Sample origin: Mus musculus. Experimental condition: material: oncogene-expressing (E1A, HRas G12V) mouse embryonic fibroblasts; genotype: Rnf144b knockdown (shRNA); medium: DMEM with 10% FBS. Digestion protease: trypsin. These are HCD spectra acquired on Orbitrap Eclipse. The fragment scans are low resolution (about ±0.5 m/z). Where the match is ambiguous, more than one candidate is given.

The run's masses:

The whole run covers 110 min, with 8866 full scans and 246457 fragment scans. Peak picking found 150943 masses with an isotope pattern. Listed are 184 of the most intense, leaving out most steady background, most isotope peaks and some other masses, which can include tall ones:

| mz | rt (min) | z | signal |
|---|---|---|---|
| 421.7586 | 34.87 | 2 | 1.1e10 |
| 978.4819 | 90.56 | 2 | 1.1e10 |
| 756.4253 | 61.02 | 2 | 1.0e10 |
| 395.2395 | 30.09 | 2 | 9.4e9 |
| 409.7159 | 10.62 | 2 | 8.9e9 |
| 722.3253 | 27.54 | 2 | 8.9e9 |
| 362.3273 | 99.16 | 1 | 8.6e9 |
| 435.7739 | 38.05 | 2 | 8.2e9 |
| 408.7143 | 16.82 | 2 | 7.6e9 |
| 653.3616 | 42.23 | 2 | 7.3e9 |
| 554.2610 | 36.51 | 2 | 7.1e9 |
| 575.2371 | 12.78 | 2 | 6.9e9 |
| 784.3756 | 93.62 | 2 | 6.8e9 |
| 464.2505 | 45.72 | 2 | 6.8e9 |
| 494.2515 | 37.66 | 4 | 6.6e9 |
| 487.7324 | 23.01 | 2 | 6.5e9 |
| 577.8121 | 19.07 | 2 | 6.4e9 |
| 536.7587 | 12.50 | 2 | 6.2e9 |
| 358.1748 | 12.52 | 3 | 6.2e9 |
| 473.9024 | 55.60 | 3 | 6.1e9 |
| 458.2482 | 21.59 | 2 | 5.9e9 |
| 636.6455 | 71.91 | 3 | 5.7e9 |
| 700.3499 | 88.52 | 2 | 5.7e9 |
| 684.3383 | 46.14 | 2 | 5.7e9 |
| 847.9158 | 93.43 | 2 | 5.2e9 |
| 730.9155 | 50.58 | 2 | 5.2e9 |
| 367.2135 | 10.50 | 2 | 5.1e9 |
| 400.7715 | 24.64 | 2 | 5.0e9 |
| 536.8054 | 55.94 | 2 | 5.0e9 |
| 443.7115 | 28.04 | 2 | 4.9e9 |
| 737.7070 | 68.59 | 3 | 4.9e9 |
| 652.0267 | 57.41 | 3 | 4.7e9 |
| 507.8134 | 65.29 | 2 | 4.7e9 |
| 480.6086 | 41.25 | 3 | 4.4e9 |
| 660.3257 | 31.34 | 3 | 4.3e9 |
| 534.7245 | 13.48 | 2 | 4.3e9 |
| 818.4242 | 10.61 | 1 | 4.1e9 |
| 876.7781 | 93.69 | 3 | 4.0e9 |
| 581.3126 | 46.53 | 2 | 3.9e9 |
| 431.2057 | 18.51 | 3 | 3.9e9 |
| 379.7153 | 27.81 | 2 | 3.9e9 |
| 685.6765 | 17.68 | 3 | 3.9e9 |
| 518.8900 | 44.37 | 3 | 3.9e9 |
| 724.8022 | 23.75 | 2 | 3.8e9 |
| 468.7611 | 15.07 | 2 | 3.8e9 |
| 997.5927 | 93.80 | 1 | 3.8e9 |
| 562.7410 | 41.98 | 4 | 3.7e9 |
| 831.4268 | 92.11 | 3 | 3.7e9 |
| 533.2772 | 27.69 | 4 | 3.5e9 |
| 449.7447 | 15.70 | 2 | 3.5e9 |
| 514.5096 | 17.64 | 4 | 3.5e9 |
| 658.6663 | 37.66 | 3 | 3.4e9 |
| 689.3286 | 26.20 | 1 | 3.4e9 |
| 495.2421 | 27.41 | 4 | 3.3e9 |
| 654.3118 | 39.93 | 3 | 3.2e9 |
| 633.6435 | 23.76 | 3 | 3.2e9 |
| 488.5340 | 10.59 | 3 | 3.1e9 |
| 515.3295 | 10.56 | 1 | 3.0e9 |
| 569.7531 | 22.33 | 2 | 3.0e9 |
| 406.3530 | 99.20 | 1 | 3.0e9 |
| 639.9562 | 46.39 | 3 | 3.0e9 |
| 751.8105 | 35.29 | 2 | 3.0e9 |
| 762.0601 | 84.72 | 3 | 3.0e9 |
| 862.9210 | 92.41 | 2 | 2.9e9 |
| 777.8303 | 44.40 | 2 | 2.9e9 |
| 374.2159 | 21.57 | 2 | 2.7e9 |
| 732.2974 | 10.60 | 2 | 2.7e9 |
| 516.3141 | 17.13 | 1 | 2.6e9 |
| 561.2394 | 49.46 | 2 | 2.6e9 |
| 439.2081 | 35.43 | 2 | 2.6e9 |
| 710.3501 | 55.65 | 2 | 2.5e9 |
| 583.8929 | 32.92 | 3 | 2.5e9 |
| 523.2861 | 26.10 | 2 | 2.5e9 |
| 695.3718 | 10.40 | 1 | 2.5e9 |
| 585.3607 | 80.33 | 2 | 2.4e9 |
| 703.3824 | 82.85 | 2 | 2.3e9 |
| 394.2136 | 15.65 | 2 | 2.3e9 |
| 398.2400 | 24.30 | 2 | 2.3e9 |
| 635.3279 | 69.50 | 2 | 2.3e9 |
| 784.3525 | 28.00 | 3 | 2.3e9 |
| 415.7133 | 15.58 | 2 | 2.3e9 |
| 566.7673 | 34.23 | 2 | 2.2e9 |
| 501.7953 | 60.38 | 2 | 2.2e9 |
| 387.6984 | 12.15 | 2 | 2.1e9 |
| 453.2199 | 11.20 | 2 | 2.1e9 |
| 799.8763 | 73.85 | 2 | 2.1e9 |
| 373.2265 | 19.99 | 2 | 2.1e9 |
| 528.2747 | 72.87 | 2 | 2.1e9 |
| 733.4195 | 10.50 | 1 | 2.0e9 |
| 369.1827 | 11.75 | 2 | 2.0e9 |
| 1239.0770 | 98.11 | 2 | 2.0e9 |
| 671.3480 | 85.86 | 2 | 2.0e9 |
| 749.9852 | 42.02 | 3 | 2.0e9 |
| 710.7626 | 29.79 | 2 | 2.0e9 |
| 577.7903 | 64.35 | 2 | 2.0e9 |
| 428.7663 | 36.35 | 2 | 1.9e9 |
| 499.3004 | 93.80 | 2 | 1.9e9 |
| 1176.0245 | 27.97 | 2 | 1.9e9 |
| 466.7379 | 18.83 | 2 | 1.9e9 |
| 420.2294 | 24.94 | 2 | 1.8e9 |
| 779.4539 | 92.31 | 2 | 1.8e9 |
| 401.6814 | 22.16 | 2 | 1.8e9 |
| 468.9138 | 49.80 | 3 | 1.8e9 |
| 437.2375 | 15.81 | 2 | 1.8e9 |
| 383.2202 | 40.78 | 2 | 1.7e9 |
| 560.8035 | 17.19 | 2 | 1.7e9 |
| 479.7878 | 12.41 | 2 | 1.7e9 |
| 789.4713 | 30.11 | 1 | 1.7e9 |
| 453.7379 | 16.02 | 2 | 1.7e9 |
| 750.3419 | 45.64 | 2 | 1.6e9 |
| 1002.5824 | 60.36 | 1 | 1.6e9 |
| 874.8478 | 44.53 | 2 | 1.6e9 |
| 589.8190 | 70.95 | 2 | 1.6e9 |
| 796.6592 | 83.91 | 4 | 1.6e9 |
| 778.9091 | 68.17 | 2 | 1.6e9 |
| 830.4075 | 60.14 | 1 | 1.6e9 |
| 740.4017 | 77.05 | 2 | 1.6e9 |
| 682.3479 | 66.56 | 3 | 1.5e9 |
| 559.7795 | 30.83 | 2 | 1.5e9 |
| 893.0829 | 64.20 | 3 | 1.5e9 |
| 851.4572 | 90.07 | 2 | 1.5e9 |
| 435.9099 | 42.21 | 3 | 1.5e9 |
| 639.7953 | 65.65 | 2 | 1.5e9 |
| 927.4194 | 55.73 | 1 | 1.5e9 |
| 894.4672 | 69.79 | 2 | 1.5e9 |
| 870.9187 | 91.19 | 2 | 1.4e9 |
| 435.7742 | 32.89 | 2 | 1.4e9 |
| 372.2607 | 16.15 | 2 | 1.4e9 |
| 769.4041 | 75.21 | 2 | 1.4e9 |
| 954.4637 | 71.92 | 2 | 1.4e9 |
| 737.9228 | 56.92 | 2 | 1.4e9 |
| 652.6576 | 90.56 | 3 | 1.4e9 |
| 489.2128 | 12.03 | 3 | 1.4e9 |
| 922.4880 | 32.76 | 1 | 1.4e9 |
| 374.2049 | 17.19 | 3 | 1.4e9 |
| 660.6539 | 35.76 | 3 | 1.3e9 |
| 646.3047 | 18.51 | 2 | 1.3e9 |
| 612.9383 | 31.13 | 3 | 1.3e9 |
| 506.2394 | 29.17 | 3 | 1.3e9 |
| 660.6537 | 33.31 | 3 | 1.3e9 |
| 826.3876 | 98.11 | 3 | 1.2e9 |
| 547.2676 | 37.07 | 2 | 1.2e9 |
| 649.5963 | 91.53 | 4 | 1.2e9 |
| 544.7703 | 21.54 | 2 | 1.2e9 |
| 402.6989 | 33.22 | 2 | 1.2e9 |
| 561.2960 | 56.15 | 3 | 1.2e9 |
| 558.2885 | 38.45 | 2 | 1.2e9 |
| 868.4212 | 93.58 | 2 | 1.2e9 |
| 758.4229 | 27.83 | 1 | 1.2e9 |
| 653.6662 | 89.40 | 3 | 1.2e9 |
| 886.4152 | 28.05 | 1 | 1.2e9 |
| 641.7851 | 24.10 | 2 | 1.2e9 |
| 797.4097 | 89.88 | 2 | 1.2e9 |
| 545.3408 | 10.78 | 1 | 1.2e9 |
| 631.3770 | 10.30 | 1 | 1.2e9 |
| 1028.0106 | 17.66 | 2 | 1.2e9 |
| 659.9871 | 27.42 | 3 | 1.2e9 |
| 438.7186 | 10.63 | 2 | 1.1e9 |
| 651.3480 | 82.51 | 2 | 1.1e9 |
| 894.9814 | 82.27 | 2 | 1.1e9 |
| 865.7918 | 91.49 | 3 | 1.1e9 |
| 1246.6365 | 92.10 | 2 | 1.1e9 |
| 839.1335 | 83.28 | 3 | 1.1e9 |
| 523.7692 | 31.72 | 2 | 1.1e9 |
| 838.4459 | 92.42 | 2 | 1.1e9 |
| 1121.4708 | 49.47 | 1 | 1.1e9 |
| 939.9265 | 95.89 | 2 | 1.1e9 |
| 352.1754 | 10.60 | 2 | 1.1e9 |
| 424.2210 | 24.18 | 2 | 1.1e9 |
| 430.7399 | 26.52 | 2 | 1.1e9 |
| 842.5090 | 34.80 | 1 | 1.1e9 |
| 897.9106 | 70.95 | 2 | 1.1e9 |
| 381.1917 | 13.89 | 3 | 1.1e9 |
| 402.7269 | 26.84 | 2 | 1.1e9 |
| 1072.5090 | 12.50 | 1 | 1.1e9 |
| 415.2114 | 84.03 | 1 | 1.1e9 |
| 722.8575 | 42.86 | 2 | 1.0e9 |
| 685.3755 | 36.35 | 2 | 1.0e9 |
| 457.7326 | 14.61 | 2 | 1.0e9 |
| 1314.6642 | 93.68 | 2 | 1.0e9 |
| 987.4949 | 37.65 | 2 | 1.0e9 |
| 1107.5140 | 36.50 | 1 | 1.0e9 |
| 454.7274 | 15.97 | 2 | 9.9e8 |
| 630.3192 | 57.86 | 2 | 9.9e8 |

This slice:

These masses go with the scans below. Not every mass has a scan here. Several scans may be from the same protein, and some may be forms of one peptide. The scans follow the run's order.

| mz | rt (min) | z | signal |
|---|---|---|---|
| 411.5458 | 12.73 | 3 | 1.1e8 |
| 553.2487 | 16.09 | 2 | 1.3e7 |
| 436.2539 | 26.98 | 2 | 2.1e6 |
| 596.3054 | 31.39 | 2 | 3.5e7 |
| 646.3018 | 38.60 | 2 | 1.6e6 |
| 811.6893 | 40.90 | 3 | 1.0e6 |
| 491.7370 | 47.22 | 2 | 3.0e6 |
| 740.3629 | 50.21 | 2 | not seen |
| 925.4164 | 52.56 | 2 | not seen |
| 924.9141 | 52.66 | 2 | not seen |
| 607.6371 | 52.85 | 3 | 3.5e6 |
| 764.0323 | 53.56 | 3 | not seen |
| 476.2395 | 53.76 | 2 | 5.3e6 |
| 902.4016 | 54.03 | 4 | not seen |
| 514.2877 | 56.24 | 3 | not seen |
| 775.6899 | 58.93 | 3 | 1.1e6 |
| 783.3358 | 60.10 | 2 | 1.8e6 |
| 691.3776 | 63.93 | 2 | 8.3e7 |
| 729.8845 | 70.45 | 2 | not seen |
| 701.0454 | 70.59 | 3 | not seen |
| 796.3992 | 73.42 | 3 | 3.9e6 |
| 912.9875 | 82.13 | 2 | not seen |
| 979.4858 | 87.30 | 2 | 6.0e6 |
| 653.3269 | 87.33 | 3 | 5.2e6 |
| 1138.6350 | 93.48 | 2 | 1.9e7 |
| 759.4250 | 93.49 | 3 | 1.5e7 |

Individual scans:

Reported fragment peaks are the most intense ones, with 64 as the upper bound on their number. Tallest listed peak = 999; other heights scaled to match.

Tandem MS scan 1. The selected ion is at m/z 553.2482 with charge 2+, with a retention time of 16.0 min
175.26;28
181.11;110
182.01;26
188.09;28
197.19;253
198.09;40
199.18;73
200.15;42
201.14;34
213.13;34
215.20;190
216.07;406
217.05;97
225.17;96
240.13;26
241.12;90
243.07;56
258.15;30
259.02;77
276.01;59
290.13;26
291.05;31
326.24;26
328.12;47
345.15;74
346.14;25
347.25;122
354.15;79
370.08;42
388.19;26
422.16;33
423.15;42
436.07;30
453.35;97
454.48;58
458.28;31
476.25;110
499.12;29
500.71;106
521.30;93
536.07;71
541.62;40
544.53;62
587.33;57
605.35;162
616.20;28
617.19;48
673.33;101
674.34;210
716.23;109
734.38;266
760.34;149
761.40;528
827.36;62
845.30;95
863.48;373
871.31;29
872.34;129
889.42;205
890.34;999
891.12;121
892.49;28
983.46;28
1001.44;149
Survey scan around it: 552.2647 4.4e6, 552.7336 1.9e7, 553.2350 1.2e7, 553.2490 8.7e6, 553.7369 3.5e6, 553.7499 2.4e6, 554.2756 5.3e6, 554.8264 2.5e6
Identified fragments:
863.48 → y7
734.38 → y6
215.20 → a2
605.35 → y5
347.25 → y3
476.25 → y4
225.17 → b2-H2O
354.15 → b3-H2O
587.33 → y5-H2O
243.07 → b2
458.28 → y4-H2O
258.15 → y2-H2O
Ranked matches: {"ELEEEEAEK": "high"}
From: Phosducin-like protein 3 (Pdcl3, Q8BVF2)

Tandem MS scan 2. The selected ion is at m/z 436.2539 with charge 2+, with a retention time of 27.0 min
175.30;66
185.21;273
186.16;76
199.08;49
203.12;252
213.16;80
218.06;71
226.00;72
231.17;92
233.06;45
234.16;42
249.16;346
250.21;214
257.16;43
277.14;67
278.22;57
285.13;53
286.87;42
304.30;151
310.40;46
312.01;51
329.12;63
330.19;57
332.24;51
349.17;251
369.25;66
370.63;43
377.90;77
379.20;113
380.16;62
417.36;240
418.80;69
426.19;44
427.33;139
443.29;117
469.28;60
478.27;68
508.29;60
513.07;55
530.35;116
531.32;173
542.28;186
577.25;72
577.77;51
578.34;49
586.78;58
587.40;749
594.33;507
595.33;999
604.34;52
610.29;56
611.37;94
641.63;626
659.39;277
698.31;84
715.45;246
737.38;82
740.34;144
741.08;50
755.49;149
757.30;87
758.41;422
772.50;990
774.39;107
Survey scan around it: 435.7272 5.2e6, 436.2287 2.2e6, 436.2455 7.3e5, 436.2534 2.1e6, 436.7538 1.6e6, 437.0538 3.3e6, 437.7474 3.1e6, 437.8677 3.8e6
Identified fragments:
772.50 → y7
587.40 → y5
715.45 → y6
417.36 → y3
304.30 → y2
755.49 → y7-NH3
530.35 → y4
175.30 → y1
285.13 → b3
Ranked matches: {"VGQGLIER": "high"}
From: Trafficking protein particle complex subunit 6B (Trappc6b, Q9D289)

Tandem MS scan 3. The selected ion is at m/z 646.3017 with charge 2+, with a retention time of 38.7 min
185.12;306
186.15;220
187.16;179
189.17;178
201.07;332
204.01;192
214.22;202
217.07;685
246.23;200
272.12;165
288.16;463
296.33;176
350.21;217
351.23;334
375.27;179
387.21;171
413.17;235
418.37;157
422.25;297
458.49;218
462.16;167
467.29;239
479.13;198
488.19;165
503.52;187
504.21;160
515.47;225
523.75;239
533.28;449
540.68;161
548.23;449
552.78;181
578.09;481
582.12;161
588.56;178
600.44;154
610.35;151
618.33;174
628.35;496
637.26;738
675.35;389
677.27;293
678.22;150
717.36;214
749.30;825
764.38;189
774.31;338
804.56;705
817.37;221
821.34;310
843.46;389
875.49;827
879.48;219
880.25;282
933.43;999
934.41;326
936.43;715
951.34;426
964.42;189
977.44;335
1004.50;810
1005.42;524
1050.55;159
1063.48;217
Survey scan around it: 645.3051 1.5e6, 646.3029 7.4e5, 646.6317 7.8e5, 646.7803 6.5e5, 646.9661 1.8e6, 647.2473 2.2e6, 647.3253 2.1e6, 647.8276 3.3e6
Identified fragments:
875.49 → y7
1004.50 → y8
637.26 → prec-H2O²⁺
804.56 → y6
217.07 → b2
1005.42 → y8 13C
288.16 → b3 or y2
675.35 → y5
515.47 → y4
189.17 → a2
488.19 → b5
Ranked matches: {"TDAEAEC[+57.0215]NILR": "high"}
From: SAGA-associated factor 29 (Sgf29, Q9DA08)

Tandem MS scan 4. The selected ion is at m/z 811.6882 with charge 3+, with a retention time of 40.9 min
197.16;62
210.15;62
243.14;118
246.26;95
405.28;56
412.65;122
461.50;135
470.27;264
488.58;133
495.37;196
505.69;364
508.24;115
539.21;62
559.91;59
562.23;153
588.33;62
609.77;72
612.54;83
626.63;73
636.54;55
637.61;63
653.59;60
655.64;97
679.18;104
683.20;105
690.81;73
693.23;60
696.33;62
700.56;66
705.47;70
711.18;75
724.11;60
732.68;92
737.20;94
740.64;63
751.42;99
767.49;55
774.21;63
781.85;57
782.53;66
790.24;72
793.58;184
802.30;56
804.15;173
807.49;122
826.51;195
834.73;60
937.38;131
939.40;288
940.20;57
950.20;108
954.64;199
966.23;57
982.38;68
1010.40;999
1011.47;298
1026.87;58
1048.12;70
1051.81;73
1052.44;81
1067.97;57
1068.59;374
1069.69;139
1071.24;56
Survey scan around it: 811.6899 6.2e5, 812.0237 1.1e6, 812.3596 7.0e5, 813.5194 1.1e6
Identified fragments:
1010.40 → b9
1068.59 → y9
505.69 → b9²⁺
1011.47 → b9 13C
939.40 → b8
470.27 → b8²⁺
954.64 → y8
495.37 → y4
826.51 → y7
562.23 → b10²⁺
1069.69 → y9 13C
412.65 → b7²⁺
807.49 → b7-NH3
508.24 → b4
737.20 → b6
740.64 → b13²⁺
Ranked matches: {"HQNQDNSDAIELNQDSENSFK": "high"}
From: Chromosome-associated kinesin KIF4 (Kif4, P33174)

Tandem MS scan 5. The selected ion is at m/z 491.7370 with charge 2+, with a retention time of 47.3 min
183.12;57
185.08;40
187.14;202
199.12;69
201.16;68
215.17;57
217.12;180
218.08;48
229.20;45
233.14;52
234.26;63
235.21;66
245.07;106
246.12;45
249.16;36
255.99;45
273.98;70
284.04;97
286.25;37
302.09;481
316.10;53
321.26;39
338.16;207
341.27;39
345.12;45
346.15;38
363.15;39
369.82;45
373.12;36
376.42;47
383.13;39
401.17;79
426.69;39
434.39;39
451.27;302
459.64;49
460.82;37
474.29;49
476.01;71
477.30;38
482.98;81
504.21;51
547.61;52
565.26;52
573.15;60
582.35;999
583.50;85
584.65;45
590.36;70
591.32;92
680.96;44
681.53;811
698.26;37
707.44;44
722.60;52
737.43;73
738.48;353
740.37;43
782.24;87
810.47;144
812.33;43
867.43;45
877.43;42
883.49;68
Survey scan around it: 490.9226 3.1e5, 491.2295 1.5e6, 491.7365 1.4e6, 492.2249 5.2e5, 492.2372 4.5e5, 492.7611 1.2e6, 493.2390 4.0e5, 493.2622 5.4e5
Identified fragments:
582.35 → y4
681.53 → y5
302.09 → b3
451.27 → y3
338.16 → y2
810.47 → y6
284.04 → b3-H2O
583.50 → y4 13C
482.98 → prec-H2O²⁺
401.17 → b4
565.26 → y4-NH3
504.21 → a5
867.43 → y7
383.13 → b4-H2O
321.26 → y2-NH3
Ranked matches: {"DGEVMLYR": "high"}
From: tRNA (34-2'-O)-methyltransferase regulator WDR6 (Wdr6, Q99ME2)

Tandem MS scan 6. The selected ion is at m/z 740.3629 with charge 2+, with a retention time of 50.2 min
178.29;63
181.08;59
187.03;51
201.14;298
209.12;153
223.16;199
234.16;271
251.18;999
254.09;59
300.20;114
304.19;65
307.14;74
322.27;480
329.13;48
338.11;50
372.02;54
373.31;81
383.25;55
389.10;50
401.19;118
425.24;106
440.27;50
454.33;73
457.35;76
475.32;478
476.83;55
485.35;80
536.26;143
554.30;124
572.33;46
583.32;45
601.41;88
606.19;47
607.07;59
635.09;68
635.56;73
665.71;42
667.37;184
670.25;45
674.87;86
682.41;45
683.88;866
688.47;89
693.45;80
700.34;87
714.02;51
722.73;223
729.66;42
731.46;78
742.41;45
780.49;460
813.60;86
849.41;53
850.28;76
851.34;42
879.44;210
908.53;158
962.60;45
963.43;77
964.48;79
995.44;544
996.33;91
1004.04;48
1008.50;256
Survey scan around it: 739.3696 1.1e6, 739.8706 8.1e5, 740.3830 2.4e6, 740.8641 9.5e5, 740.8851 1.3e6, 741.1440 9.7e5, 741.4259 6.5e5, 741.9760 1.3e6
Identified fragments:
475.32 → y4
780.49 → y7
201.14 → b2
1008.50 → y9
879.44 → y8
401.19 → b4
300.20 → b3
601.41 → b6
700.34 → b7
373.31 → a4
693.45 → y6
731.46 → prec-H2O²⁺
457.35 → y4-H2O
307.14 → y2
454.33 → b5-H2O
383.25 → b4-H2O
440.27 → y8²⁺
606.19 → y5
583.32 → b6-H2O
682.41 → b7-H2O
Ranked matches: {"SIVTAEVSSMPAC[+57.0215]K": "high"}
From: Trafficking protein particle complex subunit 6B (Trappc6b, Q9D289)

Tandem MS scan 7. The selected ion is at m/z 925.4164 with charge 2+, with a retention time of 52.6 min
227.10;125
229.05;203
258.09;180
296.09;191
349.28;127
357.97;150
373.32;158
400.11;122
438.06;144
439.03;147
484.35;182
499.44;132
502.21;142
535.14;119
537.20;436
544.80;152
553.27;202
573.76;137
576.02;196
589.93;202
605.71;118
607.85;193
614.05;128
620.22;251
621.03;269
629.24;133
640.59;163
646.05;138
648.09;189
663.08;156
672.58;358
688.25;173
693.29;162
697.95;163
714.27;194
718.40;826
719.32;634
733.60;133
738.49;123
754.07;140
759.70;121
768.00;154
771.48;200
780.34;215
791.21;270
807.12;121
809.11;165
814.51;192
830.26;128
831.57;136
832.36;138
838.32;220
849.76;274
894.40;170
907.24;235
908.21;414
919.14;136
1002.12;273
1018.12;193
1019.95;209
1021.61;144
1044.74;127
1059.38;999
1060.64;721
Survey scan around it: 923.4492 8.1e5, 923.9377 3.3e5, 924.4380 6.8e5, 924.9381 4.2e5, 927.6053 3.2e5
Identified fragments:
1059.38 → y10
718.40 → y7
621.03 → y6
1018.12 → b10
258.09 → b3
502.21 → b5
Ranked matches: {"SGLDEAGC[+57.0215]PMLPQGSSSR via the M+1 peak": "medium"}
From: Pericentrin (Pcnt, P48725), if the peptide is right

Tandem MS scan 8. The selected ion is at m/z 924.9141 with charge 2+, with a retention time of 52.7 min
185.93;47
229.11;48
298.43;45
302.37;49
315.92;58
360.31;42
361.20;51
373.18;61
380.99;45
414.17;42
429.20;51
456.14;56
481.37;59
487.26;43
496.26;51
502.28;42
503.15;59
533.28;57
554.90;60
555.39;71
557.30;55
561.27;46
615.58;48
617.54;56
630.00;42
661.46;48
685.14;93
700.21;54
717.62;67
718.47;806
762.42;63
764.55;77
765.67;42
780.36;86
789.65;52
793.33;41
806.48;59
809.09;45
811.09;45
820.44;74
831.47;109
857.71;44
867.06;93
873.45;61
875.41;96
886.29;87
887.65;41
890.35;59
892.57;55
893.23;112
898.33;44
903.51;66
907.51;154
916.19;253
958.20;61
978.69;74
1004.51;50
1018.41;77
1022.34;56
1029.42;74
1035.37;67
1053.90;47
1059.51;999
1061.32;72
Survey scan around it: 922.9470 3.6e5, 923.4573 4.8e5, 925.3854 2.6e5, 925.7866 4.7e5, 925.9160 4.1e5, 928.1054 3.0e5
Identified fragments:
1059.51 → y10
718.47 → y7
916.19 → prec-H2O²⁺
831.47 → y8
1018.41 → b10
373.18 → b4
502.28 → b5
Ranked matches: {"SGLDEAGC[+57.0215]PMLPQGSSSR": "fairly high"}
From: Pericentrin (Pcnt, P48725)

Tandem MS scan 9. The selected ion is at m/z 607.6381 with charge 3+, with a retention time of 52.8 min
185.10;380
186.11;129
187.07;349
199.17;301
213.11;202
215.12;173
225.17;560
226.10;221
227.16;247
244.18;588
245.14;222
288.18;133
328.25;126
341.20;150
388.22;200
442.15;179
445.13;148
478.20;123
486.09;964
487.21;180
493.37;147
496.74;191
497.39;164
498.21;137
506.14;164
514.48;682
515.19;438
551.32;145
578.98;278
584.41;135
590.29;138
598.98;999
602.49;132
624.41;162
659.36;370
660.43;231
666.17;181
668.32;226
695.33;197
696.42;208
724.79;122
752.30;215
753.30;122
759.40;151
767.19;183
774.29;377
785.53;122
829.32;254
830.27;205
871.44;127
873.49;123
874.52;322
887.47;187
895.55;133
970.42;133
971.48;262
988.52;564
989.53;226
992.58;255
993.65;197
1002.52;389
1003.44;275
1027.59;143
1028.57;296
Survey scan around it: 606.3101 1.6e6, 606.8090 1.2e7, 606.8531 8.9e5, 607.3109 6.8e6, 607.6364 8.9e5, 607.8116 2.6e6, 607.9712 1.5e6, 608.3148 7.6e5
Identified fragments: none
Ranked matches: no peptide assigned

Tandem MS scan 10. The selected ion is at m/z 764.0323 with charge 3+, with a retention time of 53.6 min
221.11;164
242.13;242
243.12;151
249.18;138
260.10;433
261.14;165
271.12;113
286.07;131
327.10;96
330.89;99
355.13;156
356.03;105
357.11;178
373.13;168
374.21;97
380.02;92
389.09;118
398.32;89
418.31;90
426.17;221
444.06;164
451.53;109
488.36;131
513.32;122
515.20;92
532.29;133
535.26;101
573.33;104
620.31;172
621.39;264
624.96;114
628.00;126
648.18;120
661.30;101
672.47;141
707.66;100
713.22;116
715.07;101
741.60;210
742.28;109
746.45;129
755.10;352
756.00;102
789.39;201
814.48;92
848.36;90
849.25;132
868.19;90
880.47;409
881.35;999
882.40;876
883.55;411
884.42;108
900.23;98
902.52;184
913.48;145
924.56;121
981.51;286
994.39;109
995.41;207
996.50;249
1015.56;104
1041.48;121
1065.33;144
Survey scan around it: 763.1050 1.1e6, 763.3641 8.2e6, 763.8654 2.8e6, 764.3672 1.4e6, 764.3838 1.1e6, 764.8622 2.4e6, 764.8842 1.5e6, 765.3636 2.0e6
Identified fragments:
260.10 → y2 or b2
242.13 → b2-H2O or y2-H2O
789.39 → y7
902.52 → y8
532.29 → y5
488.36 → b4
648.18 → b5
389.09 → b3
1015.56 → y9
661.30 → y6
418.31 → y4
Ranked matches: {"MQEVC[+57.0215]EQNQQLLQENSAIK": "high"}
From: Chromosome-associated kinesin KIF4 (Kif4, P33174)

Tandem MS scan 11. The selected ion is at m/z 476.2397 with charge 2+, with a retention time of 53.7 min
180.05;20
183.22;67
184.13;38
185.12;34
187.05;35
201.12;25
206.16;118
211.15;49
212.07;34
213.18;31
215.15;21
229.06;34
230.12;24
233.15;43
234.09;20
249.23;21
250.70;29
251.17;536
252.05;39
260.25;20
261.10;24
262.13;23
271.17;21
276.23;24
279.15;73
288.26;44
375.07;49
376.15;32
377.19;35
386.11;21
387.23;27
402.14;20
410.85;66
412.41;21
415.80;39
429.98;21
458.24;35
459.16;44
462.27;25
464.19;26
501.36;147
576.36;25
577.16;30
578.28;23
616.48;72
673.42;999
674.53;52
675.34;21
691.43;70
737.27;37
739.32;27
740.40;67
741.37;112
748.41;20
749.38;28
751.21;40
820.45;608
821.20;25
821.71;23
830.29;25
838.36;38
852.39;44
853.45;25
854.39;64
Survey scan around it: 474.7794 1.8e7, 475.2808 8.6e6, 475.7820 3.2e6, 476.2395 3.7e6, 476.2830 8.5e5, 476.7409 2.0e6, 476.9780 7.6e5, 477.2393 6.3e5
Identified fragments:
673.42 → y6
820.45 → y7
251.17 → a2
501.36 → y4
279.15 → b2
616.48 → y5
674.53 → y6 13C
288.26 → y2
387.23 → y3
261.10 → b2-H2O
Ranked matches: {"MFGDNVLR": "high"}
From: TIP41-like protein (Tiprl, Q8BH58)

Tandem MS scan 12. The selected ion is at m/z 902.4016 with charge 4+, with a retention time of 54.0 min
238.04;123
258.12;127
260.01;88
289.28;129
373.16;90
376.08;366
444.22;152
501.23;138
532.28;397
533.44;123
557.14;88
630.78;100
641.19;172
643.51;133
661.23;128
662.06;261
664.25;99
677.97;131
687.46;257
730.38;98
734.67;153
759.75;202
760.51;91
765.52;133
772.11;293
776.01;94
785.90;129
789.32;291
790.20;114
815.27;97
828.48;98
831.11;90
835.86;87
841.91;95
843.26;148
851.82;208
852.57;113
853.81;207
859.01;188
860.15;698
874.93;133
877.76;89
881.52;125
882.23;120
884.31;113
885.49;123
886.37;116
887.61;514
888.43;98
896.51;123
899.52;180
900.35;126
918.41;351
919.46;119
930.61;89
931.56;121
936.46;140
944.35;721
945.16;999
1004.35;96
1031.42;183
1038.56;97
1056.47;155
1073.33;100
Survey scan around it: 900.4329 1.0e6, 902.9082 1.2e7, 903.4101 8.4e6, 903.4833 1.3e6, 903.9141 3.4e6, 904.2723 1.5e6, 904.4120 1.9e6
Identified fragments:
944.35 → b17²⁺
860.15 → y15²⁺
887.61 → b16²⁺
532.28 → y5
376.08 → y3
918.41 → y8
789.32 → y7
851.82 → b15²⁺
1031.42 → y9
661.23 → y6
533.44 → y5 13C
238.04 → y4²⁺
919.46 → y8 13C
790.20 → y7 13C
373.16 → b3
260.01 → b2
Ranked matches: {"MQLDQHQPHVASIGC[+57.0215]ANPC[+57.0215]ADDELEQEGVSNR via the M+1 peak": "high"}
From: Pericentrin (Pcnt, P48725)

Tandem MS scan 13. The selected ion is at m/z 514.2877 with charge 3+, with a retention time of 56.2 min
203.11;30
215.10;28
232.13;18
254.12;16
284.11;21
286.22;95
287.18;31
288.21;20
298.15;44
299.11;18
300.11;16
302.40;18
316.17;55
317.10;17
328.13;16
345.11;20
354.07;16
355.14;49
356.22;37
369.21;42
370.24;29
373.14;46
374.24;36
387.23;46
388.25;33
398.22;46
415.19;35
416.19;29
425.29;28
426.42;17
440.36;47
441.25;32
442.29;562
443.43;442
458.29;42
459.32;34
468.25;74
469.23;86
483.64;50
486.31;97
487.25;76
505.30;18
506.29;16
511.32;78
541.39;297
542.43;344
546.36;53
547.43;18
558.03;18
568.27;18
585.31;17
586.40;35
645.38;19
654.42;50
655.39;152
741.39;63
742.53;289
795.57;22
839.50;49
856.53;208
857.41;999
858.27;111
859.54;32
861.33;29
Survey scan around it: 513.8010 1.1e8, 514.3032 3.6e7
Identified fragments:
542.43 → b10²⁺
742.53 → y13²⁺
316.17 → b3
398.22 → y7²⁺
387.23 → y3
458.29 → y4
795.57 → y7
Ranked matches: {"GEELFGLTVHAVLR": "fairly high"}
From: Histone-lysine N-methyltransferase 2D (Kmt2d, Q6PDK2)

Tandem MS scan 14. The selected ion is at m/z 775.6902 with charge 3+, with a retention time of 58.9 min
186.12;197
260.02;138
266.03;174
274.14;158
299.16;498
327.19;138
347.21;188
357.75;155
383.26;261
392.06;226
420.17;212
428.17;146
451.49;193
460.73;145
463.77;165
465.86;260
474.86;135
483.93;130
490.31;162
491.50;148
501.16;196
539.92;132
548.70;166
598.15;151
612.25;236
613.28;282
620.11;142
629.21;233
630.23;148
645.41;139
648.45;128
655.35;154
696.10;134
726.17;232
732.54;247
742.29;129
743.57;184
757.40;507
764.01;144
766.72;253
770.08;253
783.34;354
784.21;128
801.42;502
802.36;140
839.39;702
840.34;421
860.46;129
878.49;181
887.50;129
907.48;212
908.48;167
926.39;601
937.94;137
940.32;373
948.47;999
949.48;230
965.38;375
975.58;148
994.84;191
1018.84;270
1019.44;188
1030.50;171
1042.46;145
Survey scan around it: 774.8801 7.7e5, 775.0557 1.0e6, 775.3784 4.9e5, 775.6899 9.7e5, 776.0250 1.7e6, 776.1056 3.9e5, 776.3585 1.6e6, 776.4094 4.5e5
Identified fragments:
948.47 → b9
839.39 → y7
926.39 → y8
801.42 → b8
840.34 → y7 13C
783.34 → b8-H2O or b15-H2O²⁺
613.28 → b6
612.25 → y5-NH3
629.21 → y5
949.48 → b9 13C
420.17 → y7²⁺
501.16 → y4
463.77 → y8²⁺
357.75 → b7²⁺
1042.46 → b19²⁺
802.36 → b8 13C
474.86 → b9²⁺
742.29 → y6
Ranked matches: {"RALASNTSFFSGC[+57.0215]SPIQEESH": "high"}
From: Chromosome-associated kinesin KIF4 (Kif4, P33174)

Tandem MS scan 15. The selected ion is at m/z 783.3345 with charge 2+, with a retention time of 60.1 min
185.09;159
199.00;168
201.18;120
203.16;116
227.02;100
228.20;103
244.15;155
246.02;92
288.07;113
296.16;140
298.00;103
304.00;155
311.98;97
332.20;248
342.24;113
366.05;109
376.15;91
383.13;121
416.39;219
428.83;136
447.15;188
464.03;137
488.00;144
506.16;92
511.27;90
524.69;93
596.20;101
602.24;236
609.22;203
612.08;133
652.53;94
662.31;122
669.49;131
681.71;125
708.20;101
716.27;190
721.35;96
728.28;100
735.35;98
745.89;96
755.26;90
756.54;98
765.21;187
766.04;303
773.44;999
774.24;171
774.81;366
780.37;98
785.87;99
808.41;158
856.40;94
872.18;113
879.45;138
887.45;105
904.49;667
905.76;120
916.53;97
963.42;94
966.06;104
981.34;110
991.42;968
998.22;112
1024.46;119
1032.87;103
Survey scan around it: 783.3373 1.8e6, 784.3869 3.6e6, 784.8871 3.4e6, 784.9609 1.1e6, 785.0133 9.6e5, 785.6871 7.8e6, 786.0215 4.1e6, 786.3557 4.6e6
Identified fragments:
773.44 → y6
991.42 → y8
904.49 → y7
774.81 → prec-H2O²⁺
332.20 → b3
602.24 → y4
416.39 → y3
716.27 → y5
447.15 → b4
774.24 → y6 13C
185.09 → b2-H2O
304.00 → a3
662.31 → b6
203.16 → b2
288.07 → y2
887.45 → y7-NH3
Ranked matches: {"SN[+0.9840]EDQSMGNWQIR": "high"}
From: Prelamin-A/C (Lmna, P48678)

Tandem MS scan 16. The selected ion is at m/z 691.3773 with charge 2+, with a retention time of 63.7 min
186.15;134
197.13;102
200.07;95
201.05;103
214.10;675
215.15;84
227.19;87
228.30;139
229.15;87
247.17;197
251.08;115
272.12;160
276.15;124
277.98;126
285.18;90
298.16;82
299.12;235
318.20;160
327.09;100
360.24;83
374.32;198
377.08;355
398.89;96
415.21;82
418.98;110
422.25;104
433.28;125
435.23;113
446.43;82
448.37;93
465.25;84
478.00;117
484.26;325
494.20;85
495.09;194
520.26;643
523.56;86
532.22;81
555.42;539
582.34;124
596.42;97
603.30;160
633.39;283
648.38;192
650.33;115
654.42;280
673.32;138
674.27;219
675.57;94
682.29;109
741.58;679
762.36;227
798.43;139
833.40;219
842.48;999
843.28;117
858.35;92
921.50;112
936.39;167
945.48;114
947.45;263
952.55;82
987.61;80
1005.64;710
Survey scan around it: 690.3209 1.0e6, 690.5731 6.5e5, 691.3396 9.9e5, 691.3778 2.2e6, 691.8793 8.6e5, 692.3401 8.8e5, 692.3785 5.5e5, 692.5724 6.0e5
Identified fragments:
842.48 → y8
1005.64 → y9
741.58 → y7
214.10 → b2
555.42 → y5
377.08 → b3
484.26 → y4
654.42 → y6
186.15 → a2
682.29 → prec-H2O²⁺
197.13 → b2-NH3
360.24 → b3-NH3
Ranked matches: {"VNYYTSVAPVLR": "high"}
From: Polypyrimidine tract-binding protein 1 (Ptbp1, P17225)

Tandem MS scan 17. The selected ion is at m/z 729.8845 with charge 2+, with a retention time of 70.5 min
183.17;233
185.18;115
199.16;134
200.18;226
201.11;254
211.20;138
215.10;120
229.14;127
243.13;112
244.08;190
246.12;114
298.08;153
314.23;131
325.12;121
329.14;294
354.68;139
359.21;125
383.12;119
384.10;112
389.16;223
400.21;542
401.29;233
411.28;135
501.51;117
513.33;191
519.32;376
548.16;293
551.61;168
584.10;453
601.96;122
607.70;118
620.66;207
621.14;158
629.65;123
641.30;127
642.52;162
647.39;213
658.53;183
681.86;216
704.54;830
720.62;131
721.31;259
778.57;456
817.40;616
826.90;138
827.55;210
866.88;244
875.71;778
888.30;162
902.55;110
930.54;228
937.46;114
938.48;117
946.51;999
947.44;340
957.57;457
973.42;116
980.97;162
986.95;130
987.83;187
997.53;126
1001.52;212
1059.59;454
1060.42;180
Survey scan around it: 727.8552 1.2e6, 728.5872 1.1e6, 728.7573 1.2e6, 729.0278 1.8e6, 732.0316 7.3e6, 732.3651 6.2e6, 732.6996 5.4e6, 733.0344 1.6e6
Identified fragments:
946.51 → y8
704.54 → y6
817.40 → y7
400.21 → b4
1059.59 → y9
947.44 → y8 13C
329.14 → b3
548.16 → y4
201.11 → b2
183.17 → b2-H2O
647.39 → y5
513.33 → b5
1060.42 → y9 13C
383.12 → b4-NH3 or y3-H2O
Ranked matches: {"AEQAIEIGVFPER": "high"}
From: Phosphatidylinositol 4-kinase type 2-beta (Pi4k2b, Q8CBQ5)

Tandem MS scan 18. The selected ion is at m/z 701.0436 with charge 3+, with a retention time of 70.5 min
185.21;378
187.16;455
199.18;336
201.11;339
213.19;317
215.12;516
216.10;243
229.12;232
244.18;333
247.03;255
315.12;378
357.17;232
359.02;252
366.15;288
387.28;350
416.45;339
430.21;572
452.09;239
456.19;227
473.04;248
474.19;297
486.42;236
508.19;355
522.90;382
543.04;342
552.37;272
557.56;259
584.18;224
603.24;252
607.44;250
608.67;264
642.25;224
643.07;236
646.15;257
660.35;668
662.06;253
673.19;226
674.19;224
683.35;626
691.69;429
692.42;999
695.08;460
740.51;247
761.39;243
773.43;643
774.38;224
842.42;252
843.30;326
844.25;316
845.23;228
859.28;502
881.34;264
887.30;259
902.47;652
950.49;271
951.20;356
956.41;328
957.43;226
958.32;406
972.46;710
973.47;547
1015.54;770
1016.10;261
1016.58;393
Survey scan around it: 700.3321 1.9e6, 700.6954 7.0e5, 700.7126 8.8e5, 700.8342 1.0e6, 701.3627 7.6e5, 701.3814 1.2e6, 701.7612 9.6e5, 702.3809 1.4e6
Identified fragments:
1015.54 → y8
972.46 → b8
660.35 → y5
902.47 → y7
773.43 → y6
430.21 → b7²⁺
973.47 → b8 13C
859.28 → b7
695.08 → prec-H2O³⁺
508.19 → y8²⁺
387.28 → b3 or y6²⁺
543.04 → y13³⁺ or b9²⁺
416.45 → y3
843.30 → b14²⁺
474.19 → b4
366.15 → b6²⁺
603.24 → b5
740.51 → y12-H2O²⁺
456.19 → b4-H2O
642.25 → y5-H2O
774.38 → y6 13C
Ranked matches: {"KEESEQQLILELEDLRK via the M+1 peak": "high"}
From: Pericentrin (Pcnt, P48725)

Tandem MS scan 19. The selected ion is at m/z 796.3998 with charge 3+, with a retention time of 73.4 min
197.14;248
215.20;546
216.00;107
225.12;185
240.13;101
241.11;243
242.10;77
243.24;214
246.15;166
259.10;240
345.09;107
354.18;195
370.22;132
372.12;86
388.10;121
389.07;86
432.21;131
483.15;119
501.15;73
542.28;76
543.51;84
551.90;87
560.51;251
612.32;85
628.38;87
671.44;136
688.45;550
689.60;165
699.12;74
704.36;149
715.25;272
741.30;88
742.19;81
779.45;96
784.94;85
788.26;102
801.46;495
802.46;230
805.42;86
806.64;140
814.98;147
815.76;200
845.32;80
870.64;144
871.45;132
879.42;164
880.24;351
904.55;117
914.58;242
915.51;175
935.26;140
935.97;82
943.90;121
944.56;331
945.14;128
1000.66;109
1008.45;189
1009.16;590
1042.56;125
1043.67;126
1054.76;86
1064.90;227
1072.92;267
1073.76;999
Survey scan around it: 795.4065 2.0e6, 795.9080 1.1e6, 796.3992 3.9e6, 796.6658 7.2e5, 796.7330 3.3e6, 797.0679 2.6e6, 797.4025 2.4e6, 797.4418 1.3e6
Identified fragments:
688.45 → y6
215.20 → a2
801.46 → y7
715.25 → y12²⁺
1072.92 → y18²⁺
560.51 → y5
914.58 → y8 or b15²⁺
802.46 → y7 13C
243.24 → b2
354.18 → b3-H2O
1008.45 → y17²⁺
225.12 → b2-H2O
246.15 → y2
689.60 → y6 13C
879.42 → y15²⁺
814.98 → y14²⁺
671.44 → y6-NH3
432.21 → y4
1042.56 → y9
943.90 → y16²⁺
483.15 → b4-H2O
345.09 → y3 or y6²⁺
779.45 → y13²⁺
741.30 → b6-H2O
372.12 → b3
612.32 → b5-H2O
542.28 → y5-H2O
501.15 → b4
Ranked matches: {"ELEEEEAEKEEQLLQQSVVK": "high"}
From: Phosducin-like protein 3 (Pdcl3, Q8BVF2)

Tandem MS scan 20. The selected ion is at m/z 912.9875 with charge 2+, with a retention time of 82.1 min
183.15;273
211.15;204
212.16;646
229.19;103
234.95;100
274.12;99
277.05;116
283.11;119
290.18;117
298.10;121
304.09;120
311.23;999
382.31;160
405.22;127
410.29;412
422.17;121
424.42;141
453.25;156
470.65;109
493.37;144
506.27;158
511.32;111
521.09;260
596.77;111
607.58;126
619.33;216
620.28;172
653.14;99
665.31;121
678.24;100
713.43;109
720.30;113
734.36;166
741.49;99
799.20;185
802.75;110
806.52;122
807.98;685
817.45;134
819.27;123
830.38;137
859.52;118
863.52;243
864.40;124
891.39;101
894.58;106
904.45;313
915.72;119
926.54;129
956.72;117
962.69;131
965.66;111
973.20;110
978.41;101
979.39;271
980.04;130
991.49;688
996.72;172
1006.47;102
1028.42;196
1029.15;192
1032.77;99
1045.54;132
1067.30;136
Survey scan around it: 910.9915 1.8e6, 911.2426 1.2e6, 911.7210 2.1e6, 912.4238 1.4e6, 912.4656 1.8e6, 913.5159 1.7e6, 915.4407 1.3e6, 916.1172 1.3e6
Identified fragments:
991.49 → y8
807.98 → y14²⁺
904.45 → prec-H2O²⁺
183.15 → a2
863.52 → y7
619.33 → y5
211.15 → b2
734.36 → y6
506.27 → y4
493.37 → a5
817.45 → b8-NH3
962.69 → b9
405.22 → y3 or b4-NH3
864.40 → y7 13C
806.52 → a8
422.17 → b4
304.09 → y2
290.18 → b3-H2O
Ranked matches: {"PLPNVVTLQEDITTER": "high"}
From: pre-rRNA 2'-O-ribose RNA methyltransferase FTSJ3 (Ftsj3, Q9DBE9)

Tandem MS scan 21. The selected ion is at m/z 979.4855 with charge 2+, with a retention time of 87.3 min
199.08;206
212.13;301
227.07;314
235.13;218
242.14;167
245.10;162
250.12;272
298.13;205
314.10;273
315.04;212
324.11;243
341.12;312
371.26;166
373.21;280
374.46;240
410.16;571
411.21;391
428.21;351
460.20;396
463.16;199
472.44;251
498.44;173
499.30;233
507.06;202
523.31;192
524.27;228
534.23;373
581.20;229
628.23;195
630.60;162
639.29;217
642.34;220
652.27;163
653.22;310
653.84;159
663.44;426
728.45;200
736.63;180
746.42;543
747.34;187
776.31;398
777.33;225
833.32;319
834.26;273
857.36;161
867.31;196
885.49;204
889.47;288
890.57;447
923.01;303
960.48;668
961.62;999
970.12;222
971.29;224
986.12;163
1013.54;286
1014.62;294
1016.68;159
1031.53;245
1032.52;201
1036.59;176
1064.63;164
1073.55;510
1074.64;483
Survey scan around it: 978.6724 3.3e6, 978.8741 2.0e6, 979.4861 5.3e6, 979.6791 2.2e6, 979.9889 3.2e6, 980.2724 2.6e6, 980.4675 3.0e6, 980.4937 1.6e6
Identified fragments:
960.48 → y8
410.16 → b4-H2O
1073.55 → y9
663.44 → y5
776.31 → y6
534.23 → y4
428.21 → b4
341.12 → b3
212.13 → b2
889.47 → y7
324.11 → b3-NH3
524.27 → b5-NH3
777.33 → y6 13C
642.34 → b6
885.49 → b8
463.16 → y3
867.31 → b8-H2O
523.31 → b5-H2O
857.36 → a8
Ranked matches: {"NPESITNEIALLEAQC[+57.0215]R": "high"}
From: Structural maintenance of chromosomes protein 4 (Smc4, Q8CG47)

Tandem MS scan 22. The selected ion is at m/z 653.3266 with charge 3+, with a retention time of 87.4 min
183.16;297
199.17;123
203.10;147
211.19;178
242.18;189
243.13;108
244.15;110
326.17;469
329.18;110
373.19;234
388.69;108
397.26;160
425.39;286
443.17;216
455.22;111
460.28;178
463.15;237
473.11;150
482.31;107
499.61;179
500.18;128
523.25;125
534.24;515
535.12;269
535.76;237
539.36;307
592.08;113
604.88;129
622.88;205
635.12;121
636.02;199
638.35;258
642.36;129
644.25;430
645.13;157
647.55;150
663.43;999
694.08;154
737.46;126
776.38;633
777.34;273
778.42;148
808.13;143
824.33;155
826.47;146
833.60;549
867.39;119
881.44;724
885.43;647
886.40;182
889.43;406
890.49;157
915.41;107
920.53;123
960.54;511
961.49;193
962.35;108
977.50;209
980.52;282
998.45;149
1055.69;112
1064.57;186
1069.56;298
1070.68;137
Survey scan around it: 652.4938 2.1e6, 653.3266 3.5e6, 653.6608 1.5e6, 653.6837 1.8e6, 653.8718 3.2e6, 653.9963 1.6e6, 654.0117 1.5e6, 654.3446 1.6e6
Same neutral mass as scan 21, at another charge and at about the same time. The peaks in common include that scan's b6, b8, y3, y4, y5, y6, y7 and y8.
Identified fragments:
663.43 → y5
885.43 → b8
776.38 → y6
534.24 → y4
960.54 → y8
889.43 → y7
1069.56 → b10
980.52 → b9-H2O
777.34 → y6 13C
463.15 → y3
535.76 → b10²⁺
443.17 → b8²⁺
961.49 → y8 13C
886.40 → b8 13C
890.49 → y7 13C
647.55 → prec-H2O³⁺
998.45 → b9
1070.68 → b10 13C
642.36 → b6
523.25 → b5-H2O
867.39 → b8-H2O
592.08 → b11²⁺
388.69 → y6²⁺
Ranked matches: {"NPESITNEIALLEAQC[+57.0215]R": "high"}
From: Structural maintenance of chromosomes protein 4 (Smc4, Q8CG47)

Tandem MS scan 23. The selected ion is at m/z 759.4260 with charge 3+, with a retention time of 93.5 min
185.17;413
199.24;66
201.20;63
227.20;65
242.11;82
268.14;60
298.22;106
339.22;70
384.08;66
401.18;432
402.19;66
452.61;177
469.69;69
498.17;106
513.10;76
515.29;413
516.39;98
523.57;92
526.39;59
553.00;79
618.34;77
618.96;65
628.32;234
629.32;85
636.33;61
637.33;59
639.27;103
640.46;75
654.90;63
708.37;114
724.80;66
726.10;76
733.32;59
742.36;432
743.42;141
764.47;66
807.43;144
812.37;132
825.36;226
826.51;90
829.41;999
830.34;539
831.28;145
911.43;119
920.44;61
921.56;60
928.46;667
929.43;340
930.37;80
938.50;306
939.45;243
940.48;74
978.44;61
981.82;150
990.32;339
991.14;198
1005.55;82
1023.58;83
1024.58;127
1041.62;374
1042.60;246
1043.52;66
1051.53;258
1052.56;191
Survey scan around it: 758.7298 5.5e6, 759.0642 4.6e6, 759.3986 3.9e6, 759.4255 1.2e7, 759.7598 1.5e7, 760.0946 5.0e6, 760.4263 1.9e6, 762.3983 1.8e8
Identified fragments:
829.41 → y7
928.46 → y8
830.34 → y7 13C
401.18 → y3
742.36 → y6
515.29 → y4
185.17 → b2
1041.62 → y9
929.43 → y8 13C
990.32 → y20²⁺
938.50 → b20²⁺
1051.53 → b22²⁺
1042.60 → y9 13C
628.32 → y5
825.36 → b18²⁺
743.42 → y6 13C
812.37 → y7-NH3 or y16-NH3²⁺
1024.58 → y9-NH3
911.43 → y8-NH3
498.17 → y4-NH3
298.22 → b3
516.39 → y4 13C
629.32 → y5 13C
1023.58 → b12
1005.55 → b12-H2O
553.00 → b13-H2O²⁺
764.47 → b9
402.19 → y3 13C
201.20 → y3²⁺
636.33 → b7
Ranked matches: {"IAIPGLAGAGN[+0.9840]SVLLVSNLNPER": "fairly high"}
From: Polypyrimidine tract-binding protein 1 (Ptbp1, P17225)

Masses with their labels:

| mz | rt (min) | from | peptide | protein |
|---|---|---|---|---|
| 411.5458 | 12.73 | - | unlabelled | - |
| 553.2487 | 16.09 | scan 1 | ELEEEEAEK | Pdcl3 |
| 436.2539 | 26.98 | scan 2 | VGQGLIER | Trappc6b |
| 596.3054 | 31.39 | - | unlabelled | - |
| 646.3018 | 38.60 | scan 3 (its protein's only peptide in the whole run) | TDAEAEC[+57.0215]NILR | Sgf29 (rests on one peptide) |
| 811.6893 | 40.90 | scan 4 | HQNQDNSDAIELNQDSENSFK | Kif4 |
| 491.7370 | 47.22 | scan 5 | DGEVMLYR | Wdr6 |
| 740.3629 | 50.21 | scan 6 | SIVTAEVSSMPAC[+57.0215]K | Trappc6b |
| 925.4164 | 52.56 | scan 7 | SGLDEAGC[+57.0215]PMLPQGSSSR via the M+1 peak (uncertain) | Pcnt, if the peptide is right |
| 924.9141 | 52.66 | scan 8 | SGLDEAGC[+57.0215]PMLPQGSSSR | Pcnt |
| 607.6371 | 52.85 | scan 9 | unlabelled | - |
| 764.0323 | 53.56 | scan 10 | MQEVC[+57.0215]EQNQQLLQENSAIK | Kif4 |
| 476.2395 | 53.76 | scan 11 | MFGDNVLR | Tiprl |
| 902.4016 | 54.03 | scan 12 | MQLDQHQPHVASIGC[+57.0215]ANPC[+57.0215]ADDELEQEGVSNR via the M+1 peak | Pcnt |
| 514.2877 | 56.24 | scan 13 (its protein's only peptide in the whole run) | GEELFGLTVHAVLR | Kmt2d (rests on one peptide) |
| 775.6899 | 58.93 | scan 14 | RALASNTSFFSGC[+57.0215]SPIQEESH | Kif4 |
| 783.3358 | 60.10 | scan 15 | SN[+0.9840]EDQSMGNWQIR | Lmna |
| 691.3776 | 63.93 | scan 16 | VNYYTSVAPVLR | Ptbp1 |
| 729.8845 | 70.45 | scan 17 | AEQAIEIGVFPER | Pi4k2b |
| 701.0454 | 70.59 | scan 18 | KEESEQQLILELEDLRK via the M+1 peak | Pcnt |
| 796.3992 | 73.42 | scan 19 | ELEEEEAEKEEQLLQQSVVK | Pdcl3 |
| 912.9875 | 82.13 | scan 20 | PLPNVVTLQEDITTER | Ftsj3 |
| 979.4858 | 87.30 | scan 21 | NPESITNEIALLEAQC[+57.0215]R | Smc4 |
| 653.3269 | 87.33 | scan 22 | NPESITNEIALLEAQC[+57.0215]R | Smc4 |
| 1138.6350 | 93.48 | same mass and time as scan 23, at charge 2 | IAIPGLAGAGN[+0.9840]SVLLVSNLNPER | Ptbp1 |
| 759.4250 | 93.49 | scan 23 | IAIPGLAGAGN[+0.9840]SVLLVSNLNPER | Ptbp1 |

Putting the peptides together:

- Scans 1 and 19: 2 peptides of Phosducin-like protein 3 (Pdcl3, Q8BVF2). These scans cover residues 28-47 of its 240 residues.
- Scans 2 and 6: 2 peptides of Trafficking protein particle complex subunit 6B (Trappc6b, Q9D289). These scans cover residues 43-50 and 137-150 of its 158 residues.
- Scans 4, 10 and 14: 3 peptides of Chromosome-associated kinesin KIF4 (Kif4, P33174). These scans cover residues 974-992, 1121-1141 and 1211-1231 of its 1231 residues.
- Scans 8, 12 and 18: 3 peptides of Pericentrin (Pcnt, P48725). These scans cover residues 1131-1147, 1394-1411 and 1670-1701 of its 2898 residues. Scan 7 may belong here too.
- Scans 16 and 23: 2 peptides of Polypyrimidine tract-binding protein 1 (Ptbp1, P17225). These scans cover residues 110-121 and 350-372 of its 555 residues.